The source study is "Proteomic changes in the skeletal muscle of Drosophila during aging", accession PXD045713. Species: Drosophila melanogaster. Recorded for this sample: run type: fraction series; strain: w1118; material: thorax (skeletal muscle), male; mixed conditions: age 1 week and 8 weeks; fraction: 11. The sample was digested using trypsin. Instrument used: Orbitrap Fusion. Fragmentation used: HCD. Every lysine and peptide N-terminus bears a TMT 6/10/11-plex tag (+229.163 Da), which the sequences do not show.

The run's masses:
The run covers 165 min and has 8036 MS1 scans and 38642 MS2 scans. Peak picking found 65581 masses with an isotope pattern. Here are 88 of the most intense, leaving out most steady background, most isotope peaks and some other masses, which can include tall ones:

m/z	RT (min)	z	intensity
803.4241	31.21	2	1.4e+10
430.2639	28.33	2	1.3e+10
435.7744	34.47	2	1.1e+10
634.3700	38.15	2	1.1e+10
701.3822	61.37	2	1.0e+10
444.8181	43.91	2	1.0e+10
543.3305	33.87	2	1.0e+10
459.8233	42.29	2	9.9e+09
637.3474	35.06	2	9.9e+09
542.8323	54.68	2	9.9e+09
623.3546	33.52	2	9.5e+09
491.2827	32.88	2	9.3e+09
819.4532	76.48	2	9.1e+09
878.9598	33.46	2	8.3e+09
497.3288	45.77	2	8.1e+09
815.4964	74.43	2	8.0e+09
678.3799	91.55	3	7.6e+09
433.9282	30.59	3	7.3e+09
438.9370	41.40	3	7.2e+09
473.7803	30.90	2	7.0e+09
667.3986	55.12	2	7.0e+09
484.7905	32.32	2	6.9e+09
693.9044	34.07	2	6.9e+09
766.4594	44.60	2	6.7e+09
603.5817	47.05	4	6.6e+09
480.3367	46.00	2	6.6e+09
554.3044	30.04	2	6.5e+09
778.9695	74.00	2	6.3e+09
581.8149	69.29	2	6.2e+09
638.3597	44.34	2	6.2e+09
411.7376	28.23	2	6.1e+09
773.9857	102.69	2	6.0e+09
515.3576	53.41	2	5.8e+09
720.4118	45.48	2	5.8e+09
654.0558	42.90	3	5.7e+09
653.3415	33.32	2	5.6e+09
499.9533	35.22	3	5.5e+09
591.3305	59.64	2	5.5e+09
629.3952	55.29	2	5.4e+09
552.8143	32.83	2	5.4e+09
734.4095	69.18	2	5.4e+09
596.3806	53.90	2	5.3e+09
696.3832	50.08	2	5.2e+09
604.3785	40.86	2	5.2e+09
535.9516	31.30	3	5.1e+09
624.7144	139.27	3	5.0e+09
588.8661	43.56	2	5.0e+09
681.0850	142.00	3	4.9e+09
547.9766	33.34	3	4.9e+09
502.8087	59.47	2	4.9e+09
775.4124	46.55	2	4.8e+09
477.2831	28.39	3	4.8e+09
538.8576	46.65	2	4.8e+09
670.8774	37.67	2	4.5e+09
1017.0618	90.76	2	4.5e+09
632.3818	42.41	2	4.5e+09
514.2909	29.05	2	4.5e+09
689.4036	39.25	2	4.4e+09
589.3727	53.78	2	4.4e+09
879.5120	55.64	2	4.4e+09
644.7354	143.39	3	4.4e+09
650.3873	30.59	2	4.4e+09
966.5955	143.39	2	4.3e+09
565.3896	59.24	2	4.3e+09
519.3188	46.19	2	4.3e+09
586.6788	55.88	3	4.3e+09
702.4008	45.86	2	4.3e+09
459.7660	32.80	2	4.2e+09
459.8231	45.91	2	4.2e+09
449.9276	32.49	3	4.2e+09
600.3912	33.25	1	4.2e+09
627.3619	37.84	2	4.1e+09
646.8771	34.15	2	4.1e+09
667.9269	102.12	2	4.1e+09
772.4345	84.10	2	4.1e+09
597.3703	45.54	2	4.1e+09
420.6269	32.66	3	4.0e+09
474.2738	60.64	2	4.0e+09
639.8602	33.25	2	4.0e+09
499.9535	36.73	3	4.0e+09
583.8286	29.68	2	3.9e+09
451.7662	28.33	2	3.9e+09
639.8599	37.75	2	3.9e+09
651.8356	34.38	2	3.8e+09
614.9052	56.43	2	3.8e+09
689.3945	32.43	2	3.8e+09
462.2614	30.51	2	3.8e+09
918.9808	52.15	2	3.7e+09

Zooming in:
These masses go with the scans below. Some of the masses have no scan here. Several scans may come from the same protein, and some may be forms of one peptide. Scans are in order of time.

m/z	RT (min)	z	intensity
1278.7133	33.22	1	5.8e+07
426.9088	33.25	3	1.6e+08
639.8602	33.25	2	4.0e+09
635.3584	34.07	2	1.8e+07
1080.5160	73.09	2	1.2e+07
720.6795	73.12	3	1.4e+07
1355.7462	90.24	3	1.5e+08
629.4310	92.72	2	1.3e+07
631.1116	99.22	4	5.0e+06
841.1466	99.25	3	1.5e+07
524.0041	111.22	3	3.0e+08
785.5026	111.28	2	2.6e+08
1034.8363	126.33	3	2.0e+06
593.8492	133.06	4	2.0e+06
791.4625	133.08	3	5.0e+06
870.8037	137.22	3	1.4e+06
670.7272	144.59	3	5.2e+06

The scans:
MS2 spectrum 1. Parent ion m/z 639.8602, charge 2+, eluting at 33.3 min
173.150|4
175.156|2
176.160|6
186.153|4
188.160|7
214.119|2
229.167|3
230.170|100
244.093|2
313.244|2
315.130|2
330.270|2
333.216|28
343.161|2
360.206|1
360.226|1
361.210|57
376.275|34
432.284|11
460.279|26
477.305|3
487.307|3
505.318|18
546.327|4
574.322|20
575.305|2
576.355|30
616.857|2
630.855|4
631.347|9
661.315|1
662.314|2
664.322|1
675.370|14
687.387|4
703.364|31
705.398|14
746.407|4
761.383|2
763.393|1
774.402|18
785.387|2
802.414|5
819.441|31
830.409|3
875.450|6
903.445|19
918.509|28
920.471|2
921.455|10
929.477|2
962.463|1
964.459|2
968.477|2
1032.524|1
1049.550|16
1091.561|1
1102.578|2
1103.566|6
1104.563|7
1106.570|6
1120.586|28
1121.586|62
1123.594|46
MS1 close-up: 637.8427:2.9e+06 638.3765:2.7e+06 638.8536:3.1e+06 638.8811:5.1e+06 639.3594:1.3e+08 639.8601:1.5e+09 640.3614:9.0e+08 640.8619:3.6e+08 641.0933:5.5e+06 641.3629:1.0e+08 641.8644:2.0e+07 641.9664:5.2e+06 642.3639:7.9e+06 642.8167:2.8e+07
Labelled peaks:
y1: 376.28
y2: 505.32
y3: 576.36
y4: 705.40
y5: 819.44
y6: 918.51
b1: 361.21
b2: 460.28
b3: 574.32
b4: 703.36
b5: 774.40
b6: 903.45
y2-H2O: 487.31
y4-H2O: 687.39
y5-NH3: 802.41
a1: 333.22
a2: 432.28
a3: 546.33
a4: 675.37
a5: 746.41
a6: 875.45
precursor-H2O^2: 630.86
precursor-NH3^2: 631.35
internal-VN: 214.12
internal-NE: 244.09
internal-NEA: 315.13
internal-VNE: 343.16
tag ion: 230.17
Call: MVNEAEK
Probability correct: 99%
From: Heat shock 70 kDa protein cognate 4 (Hsc70-4, P11147) (or a close relative)

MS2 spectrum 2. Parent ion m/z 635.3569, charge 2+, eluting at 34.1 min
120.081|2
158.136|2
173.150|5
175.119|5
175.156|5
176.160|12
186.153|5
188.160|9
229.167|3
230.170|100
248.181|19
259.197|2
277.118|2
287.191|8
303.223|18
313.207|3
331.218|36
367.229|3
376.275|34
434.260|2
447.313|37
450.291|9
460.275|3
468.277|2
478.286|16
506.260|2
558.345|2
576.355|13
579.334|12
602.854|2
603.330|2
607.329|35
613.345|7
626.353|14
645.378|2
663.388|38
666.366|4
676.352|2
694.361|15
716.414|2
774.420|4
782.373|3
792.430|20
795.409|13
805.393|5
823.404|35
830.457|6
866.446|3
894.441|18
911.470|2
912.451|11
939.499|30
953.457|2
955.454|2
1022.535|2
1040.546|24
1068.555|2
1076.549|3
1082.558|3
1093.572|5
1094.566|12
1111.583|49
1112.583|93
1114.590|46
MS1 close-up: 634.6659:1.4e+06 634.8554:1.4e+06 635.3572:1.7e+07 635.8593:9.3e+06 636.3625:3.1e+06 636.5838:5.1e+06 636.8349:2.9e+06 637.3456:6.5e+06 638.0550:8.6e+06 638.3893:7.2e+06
Labelled peaks:
y1: 376.28
y2: 447.31
y3: 576.36
y4: 663.39
y5: 792.43
y6: 939.50
b1: 331.22
b2: 478.29
b3: 607.33
b4: 694.36
b5: 823.40
b6: 894.44
y3-H2O: 558.35
y4-H2O: 645.38
y5-H2O: 774.42
b2-H2O: 460.28
b4-H2O: 676.35
b5-H2O: 805.39
a1: 303.22
a2: 450.29
a3: 579.33
a4: 666.37
a5: 795.41
a6: 866.45
precursor-H2O^2: 626.35
internal-FE: 277.12
Imm-F: 120.08
tag ion: 230.17
Call: TFESEAK
Probability correct: 99%
From: Zinc finger protein indra (indra, Q8IRH5)

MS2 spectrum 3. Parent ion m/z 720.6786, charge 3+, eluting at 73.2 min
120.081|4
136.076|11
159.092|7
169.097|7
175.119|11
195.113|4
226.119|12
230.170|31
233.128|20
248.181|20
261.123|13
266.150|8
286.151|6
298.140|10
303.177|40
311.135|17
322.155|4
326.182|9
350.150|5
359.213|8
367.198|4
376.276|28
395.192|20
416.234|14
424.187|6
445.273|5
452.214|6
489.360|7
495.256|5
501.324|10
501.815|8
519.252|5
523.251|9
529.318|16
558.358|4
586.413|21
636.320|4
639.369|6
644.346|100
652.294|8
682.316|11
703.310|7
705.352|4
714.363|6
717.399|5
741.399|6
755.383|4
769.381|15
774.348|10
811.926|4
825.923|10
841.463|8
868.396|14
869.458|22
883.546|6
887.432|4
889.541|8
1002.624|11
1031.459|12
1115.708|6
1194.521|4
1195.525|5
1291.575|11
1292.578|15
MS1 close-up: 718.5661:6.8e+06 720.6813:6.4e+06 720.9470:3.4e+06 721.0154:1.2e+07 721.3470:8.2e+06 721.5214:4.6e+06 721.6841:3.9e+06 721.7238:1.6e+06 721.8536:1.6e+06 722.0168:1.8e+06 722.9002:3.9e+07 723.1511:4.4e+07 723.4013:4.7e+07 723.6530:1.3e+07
Labelled peaks:
y1: 175.12
y2: 303.18
y4: 519.25
y5: 682.32
y6: 868.40
y7: 1031.46
y8: 1194.52
y9: 1291.58
b1: 359.21
b2: 416.23
b3: 529.32
b4: 644.35
b5: 741.40
b6: 869.46
y2-NH3: 286.15
a3: 501.32
a6: 841.46
internal-PQ: 226.12
internal-PY-CO: 233.13
internal-PY: 261.12
internal-YW-CO: 322.16
internal-YW: 350.15
internal-PYY: 424.19
Imm-Y: 136.08
Imm-W: 159.09
tag ion: 230.17
y8+i: 1195.53
y9+i: 1292.58
Call: EGIDPQPYYWYTDQR
Probability correct: 99%
From: Asparagine--tRNA ligase, cytoplasmic (AsnRS, Q9V434)

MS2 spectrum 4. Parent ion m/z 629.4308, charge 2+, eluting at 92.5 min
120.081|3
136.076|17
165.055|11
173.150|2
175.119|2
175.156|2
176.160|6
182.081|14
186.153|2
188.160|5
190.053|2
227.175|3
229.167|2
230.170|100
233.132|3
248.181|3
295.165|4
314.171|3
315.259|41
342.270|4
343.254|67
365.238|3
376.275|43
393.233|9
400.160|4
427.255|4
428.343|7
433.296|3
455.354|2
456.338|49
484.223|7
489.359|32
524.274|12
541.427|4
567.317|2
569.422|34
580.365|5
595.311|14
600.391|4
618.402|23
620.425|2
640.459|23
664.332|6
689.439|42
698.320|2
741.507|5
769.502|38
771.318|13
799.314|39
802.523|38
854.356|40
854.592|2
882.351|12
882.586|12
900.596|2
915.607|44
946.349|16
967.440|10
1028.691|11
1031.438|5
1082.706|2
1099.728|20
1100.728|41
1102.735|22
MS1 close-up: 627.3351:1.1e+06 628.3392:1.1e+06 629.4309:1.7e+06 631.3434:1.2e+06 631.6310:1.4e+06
Labelled peaks:
y1: 376.28
y2: 489.36
y3: 618.40
y4: 689.44
y5: 802.52
y6: 915.61
b1: 343.25
b2: 456.34
b3: 569.42
b4: 640.46
b5: 769.50
b6: 882.59
y3-H2O: 600.39
a1: 315.26
a2: 428.34
a3: 541.43
a5: 741.51
a6: 854.59
precursor-H2O^2: 620.43
internal-IL: 227.18
internal-LAE: 314.17
internal-ILAE: 427.26
tag ion: 230.17
Call: IILAELK
Probability correct: 99%
From: SD10969p (IPIP, Q95R37)

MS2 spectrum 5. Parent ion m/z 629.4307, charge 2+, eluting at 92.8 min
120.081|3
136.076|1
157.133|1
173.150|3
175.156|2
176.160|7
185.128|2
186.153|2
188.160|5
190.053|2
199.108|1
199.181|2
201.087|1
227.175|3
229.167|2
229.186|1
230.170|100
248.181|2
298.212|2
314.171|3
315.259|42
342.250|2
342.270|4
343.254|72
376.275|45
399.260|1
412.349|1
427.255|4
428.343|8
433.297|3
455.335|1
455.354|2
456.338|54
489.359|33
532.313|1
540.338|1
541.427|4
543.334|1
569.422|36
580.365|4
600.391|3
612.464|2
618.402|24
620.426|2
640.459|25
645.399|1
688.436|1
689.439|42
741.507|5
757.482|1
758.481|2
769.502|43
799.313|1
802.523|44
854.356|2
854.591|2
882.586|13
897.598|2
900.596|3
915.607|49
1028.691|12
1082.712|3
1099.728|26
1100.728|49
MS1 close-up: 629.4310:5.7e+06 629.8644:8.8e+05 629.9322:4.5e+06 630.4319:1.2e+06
Same precursor as scan 4 and at about the same time. The peaks in common include scan 4's b5, b6, y1, y2, y3, y4, y5 and y6.
Labelled peaks:
y1: 376.28
y2: 489.36
y3: 618.40
y4: 689.44
y5: 802.52
y6: 915.61
b1: 343.25
b2: 456.34
b3: 569.42
b4: 640.46
b5: 769.50
b6: 882.59
y3-H2O: 600.39
y6-H2O: 897.60
a1: 315.26
a2: 428.34
a3: 541.43
a4: 612.46
a5: 741.51
a6: 854.59
precursor-H2O^2: 620.43
internal-LA-CO: 157.13
internal-LA: 185.13
internal-IL-CO: 199.18
internal-AE: 201.09
internal-IL: 227.18
internal-ILA: 298.21
internal-LAE: 314.17
internal-ILAE: 427.26
tag ion: 230.17
Call: IILAELK
Probability correct: 99%
From: SD10969p (IPIP, Q95R37)

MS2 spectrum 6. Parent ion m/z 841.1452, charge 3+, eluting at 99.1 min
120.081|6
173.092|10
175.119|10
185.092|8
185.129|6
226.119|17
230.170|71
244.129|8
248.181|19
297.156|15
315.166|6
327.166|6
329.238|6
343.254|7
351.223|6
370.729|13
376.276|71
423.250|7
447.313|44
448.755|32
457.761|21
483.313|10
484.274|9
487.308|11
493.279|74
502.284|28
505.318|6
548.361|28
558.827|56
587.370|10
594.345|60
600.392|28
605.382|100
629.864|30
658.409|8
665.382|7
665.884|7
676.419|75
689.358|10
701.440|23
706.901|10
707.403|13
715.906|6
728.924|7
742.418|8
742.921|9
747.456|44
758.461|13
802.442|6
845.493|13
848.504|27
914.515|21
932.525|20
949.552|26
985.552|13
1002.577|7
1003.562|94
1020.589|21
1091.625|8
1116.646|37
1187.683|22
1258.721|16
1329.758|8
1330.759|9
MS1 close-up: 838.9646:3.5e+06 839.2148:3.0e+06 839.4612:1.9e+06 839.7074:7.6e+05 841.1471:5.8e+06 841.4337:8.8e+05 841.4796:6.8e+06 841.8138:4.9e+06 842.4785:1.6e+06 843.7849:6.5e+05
Labelled peaks:
y1: 376.28
y2: 447.31
y3: 548.36
y4: 605.38
y5: 676.42
y6: 747.46
y7: 848.50
y8: 949.55
y9: 1020.59
y10: 1091.63
b1: 343.25
b3: 487.31
b4: 600.39
b5: 701.44
b6: 758.46
b7: 845.49
b8: 932.53
b9: 1003.56
b10: 1116.65
b11: 1187.68
b12: 1258.72
b13: 1329.76
y4-H2O: 587.37
y5-H2O: 658.41
y9-H2O: 1002.58
y9-NH3^2: 502.28
b8-H2O: 914.52
b9-H2O: 985.55
internal-AT: 173.09
internal-AI: 185.13
internal-AAT-H2O: 226.12
internal-AAT: 244.13
internal-AAAT: 315.17
tag ion: 230.17
b13+i: 1330.76
Call: LGSITGSSAIAAATAATTAAGTAK
Probability correct: 99%
From: CTTNBP2 N-terminal-like protein (Naus, Q8SX68)

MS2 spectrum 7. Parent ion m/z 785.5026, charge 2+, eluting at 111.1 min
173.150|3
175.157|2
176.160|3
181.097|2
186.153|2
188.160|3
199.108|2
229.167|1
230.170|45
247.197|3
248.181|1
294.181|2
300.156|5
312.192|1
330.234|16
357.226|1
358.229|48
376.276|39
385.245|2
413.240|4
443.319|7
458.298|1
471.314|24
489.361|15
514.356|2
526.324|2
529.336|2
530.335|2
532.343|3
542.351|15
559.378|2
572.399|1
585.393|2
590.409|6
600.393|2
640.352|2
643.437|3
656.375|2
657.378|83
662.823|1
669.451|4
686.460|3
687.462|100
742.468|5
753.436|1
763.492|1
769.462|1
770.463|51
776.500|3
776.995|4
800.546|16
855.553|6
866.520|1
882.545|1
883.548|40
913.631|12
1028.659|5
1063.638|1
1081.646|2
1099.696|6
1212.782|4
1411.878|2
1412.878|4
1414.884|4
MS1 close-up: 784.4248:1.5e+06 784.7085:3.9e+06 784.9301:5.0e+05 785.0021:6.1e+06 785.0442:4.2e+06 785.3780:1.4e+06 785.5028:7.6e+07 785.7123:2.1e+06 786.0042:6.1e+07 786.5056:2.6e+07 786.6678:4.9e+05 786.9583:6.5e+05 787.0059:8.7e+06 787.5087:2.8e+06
Labelled peaks:
y1: 376.28
y2: 489.36
y3: 590.41
y4: 687.46
y5: 800.55
y6: 913.63
y7: 1028.66
y8: 1099.70
y9: 1212.78
b1: 358.23
b2: 471.31
b3: 542.35
b4: 657.38
b5: 770.46
b6: 883.55
b8: 1081.65
y3-H2O: 572.40
y4-H2O: 669.45
b4-NH3: 640.35
b5-NH3: 753.44
b6-NH3: 866.52
b8-H2O: 1063.64
a1: 330.23
a2: 443.32
a3: 514.36
a5: 742.47
a6: 855.55
precursor-H2O^2: 776.50
precursor-NH3^2: 777.00
internal-PT-H2O: 181.10
internal-PT: 199.11
internal-LPT-H2O: 294.18
internal-LAD: 300.16
internal-LPT: 312.19
internal-LADL: 413.24
tag ion: 230.17
Call: QLADLLPTIK
Probability correct: 99%
From: Z band alternatively spliced PDZ-motif protein 67, isoform G (Zasp67, Q9VT49)

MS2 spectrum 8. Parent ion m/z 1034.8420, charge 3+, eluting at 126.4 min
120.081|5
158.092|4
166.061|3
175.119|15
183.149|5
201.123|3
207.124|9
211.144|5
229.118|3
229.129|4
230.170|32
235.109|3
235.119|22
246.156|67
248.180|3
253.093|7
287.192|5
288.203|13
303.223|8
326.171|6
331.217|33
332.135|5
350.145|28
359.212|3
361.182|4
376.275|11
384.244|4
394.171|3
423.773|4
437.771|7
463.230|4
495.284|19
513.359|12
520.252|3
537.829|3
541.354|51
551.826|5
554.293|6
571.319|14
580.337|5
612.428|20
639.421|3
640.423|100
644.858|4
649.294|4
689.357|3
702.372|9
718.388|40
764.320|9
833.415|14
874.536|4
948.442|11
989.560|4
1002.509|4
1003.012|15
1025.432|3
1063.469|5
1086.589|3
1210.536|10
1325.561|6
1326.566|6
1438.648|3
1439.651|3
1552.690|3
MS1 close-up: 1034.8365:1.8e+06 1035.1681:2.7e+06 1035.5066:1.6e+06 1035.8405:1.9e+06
Labelled peaks:
y1: 175.12
y2: 246.16
y3: 361.18
y5: 571.32
y6: 718.39
y7: 833.42
y8: 948.44
y9: 1063.47
y10: 1210.54
y11: 1325.56
y12: 1438.65
y13: 1552.69
b1: 331.22
b3: 541.35
b4: 640.42
b6: 874.54
b6^2: 437.77
b7: 989.56
b7^2: 495.28
b8^2: 551.83
b9^2: 580.34
b10^2: 644.86
b11^2: 702.37
y1-NH3: 158.09
y2-NH3: 229.13
y5-NH3: 554.29
a1: 303.22
a3: 513.36
a4: 612.43
internal-PL-CO: 183.15
internal-DL-CO: 201.12
internal-PH-CO: 207.12
internal-PL: 211.14
internal-DL: 229.12
internal-PH: 235.12
internal-HD: 253.09
internal-PID: 326.17
internal-PHD: 350.15
internal-PHDL: 463.23
internal-PHDLG: 520.25
internal-PHDLGE: 649.29
Imm-F: 120.08
tag ion: 230.17
y11+i: 1326.57
y12+i: 1439.65
Call: TPLVPHDLGEDFNLDFDDDFPIDAR
Probability correct: 90%
From: Otopetrin-like a, isoform C (OtopLa, E1JJE6)

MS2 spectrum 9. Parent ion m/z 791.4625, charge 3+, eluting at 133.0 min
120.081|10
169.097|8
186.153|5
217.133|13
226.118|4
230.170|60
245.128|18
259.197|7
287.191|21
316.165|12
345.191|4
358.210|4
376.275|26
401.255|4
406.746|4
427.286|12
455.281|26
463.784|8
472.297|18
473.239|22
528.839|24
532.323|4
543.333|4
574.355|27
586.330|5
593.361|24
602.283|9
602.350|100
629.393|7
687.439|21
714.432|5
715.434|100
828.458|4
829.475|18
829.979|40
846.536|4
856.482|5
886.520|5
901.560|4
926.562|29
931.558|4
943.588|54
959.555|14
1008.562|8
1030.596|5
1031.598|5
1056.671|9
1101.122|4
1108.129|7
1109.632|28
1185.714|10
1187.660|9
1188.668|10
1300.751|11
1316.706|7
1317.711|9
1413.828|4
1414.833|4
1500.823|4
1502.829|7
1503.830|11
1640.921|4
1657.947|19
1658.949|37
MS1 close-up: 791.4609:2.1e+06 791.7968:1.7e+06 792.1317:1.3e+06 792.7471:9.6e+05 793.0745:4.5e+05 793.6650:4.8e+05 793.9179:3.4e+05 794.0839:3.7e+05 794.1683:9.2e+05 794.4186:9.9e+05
Labelled peaks:
y1: 376.28
y5: 846.54
y6: 943.59
y6^2: 472.30
y7: 1056.67
y7^2: 528.84
y8: 1185.71
y8^2: 593.36
y9: 1300.75
y10: 1413.83
y12: 1657.95
y12^2: 829.48
b1: 287.19
b3: 455.28
b4: 602.35
b5: 715.43
b7: 959.56
b9: 1187.66
b10: 1316.71
y3-NH3: 629.39
y6-NH3: 926.56
y6-NH3^2: 463.78
y12-NH3: 1640.92
a1: 259.20
a3: 427.29
a4: 574.36
a5: 687.44
a7: 931.56
internal-PA: 169.10
internal-PF-CO: 217.13
internal-PF: 245.13
internal-PAF: 316.17
internal-FIP: 358.21
internal-PFID: 473.24
internal-PFIDE: 602.28
Imm-F: 120.08
tag ion: 230.17
b9+i: 1188.67
b10+i: 1317.71
y10+i: 1414.83
y12+i: 1658.95
Call: GPAFIPFIDELPSLNRK
Probability correct: 99%
From: Elongation factor 1 alpha-like factor (eRF3, P91944)

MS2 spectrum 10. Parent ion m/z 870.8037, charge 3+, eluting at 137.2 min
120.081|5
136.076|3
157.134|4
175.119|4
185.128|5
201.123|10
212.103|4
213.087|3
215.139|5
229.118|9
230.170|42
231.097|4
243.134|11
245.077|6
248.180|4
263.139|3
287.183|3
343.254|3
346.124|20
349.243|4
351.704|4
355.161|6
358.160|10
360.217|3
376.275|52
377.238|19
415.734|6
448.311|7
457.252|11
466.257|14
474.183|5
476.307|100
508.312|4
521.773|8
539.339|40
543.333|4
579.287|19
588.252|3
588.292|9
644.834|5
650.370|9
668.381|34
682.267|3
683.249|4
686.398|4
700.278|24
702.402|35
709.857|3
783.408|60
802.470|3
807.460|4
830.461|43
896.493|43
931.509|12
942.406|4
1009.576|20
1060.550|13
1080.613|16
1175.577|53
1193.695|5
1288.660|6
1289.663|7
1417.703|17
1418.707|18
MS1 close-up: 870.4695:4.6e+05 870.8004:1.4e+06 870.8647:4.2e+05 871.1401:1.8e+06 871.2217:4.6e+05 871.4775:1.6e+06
Labelled peaks:
y1: 376.28
y2: 539.34
y3: 668.38
y4: 783.41
y5: 896.49
y6: 1009.58
y7: 1080.61
y8: 1193.70
b1: 377.24
b2: 476.31
b4: 702.40
b5: 830.46
b6: 931.51
b7: 1060.55
b8: 1175.58
b9: 1288.66
b10: 1417.70
y3-H2O: 650.37
a1: 349.24
a2: 448.31
a5: 802.47
internal-IA-CO: 157.13
internal-IA: 185.13
internal-DL-CO: 201.12
internal-TE-H2O: 213.09
internal-LE-CO: 215.14
internal-DL: 229.12
internal-TE: 231.10
internal-LE: 243.13
internal-ED: 245.08
internal-TED: 346.12
internal-PEQ: 355.16
internal-EDL: 358.16
internal-QTED: 474.18
internal-PEQTED: 700.28
Imm-F: 120.08
Imm-Y: 136.08
tag ion: 230.17
b9+i: 1289.66
b10+i: 1418.71
Call: FVPEQTEDLEIAILDEYK
Probability correct: 99%
From: Moesin/ezrin/radixin homolog 1 (yrt, Q9VFU8)

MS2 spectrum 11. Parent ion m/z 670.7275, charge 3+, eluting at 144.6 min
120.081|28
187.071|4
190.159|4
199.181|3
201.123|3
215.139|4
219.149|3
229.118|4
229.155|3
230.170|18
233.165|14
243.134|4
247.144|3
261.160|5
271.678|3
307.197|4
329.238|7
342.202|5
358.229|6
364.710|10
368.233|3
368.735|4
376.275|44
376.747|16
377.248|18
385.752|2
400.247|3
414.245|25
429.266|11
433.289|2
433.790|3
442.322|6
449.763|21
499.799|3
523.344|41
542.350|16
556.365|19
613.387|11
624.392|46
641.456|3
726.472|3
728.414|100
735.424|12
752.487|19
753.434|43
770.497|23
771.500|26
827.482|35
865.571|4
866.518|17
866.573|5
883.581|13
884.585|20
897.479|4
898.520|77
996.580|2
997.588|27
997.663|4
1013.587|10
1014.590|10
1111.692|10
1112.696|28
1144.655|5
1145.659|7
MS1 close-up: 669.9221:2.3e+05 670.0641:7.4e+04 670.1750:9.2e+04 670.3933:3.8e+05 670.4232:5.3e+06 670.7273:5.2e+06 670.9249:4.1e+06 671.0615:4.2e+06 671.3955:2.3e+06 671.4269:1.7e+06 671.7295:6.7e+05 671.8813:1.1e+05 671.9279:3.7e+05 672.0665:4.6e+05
Labelled peaks:
y1: 376.28
y2: 523.34
y3: 624.39
y4: 753.43
y5: 866.52
y6: 1013.59
b1: 358.23
b2: 429.27
b3: 542.35
b4: 613.39
b5: 728.41
b6: 827.48
b7: 898.52
b8: 997.59
b9: 1144.66
y4-H2O: 735.42
internal-AD: 187.07
internal-IE-CO: 215.14
internal-VF-CO: 219.15
internal-FI-CO: 233.17
internal-IE: 243.13
internal-VF: 247.14
internal-FI: 261.16
Imm-F: 120.08
tag ion: 230.17
y6+i: 1014.59
b9+i: 1145.66
Call: QALADVAVFIETFK
Probability correct: 99%
From: FI22329p1 (CG18493-RA, S5M3N6)

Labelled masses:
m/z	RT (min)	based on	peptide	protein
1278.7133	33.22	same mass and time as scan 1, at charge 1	MVNEAEK	Hsc70-4 (or a close relative)
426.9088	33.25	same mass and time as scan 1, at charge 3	MVNEAEK	Hsc70-4 (or a close relative)
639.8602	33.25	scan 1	MVNEAEK	Hsc70-4 (or a close relative)
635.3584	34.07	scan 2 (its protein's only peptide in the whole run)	TFESEAK	indra (rests on one peptide)
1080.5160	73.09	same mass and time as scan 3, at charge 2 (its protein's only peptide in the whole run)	EGIDPQPYYWYTDQR	AsnRS (rests on one peptide)
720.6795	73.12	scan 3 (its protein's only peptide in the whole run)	EGIDPQPYYWYTDQR	AsnRS (rests on one peptide)
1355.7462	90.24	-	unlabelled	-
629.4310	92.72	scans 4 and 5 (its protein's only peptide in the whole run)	IILAELK	IPIP (rests on one peptide)
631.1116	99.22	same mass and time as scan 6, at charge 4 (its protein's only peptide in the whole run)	LGSITGSSAIAAATAATTAAGTAK	Naus (rests on one peptide)
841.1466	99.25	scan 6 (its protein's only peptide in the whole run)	LGSITGSSAIAAATAATTAAGTAK	Naus (rests on one peptide)
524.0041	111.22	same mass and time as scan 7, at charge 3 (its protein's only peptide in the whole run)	QLADLLPTIK	Zasp67 (rests on one peptide)
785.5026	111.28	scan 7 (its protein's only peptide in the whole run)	QLADLLPTIK	Zasp67 (rests on one peptide)
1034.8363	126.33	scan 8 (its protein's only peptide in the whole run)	TPLVPHDLGEDFNLDFDDDFPIDAR	OtopLa (rests on one peptide)
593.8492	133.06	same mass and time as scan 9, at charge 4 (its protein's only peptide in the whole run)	GPAFIPFIDELPSLNRK	eRF3 (rests on one peptide)
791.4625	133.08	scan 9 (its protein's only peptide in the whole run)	GPAFIPFIDELPSLNRK	eRF3 (rests on one peptide)
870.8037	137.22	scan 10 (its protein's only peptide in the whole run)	FVPEQTEDLEIAILDEYK	yrt (rests on one peptide)
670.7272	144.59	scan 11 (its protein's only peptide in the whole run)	QALADVAVFIETFK	FI22329p1 (S5M3N6) (rests on one peptide)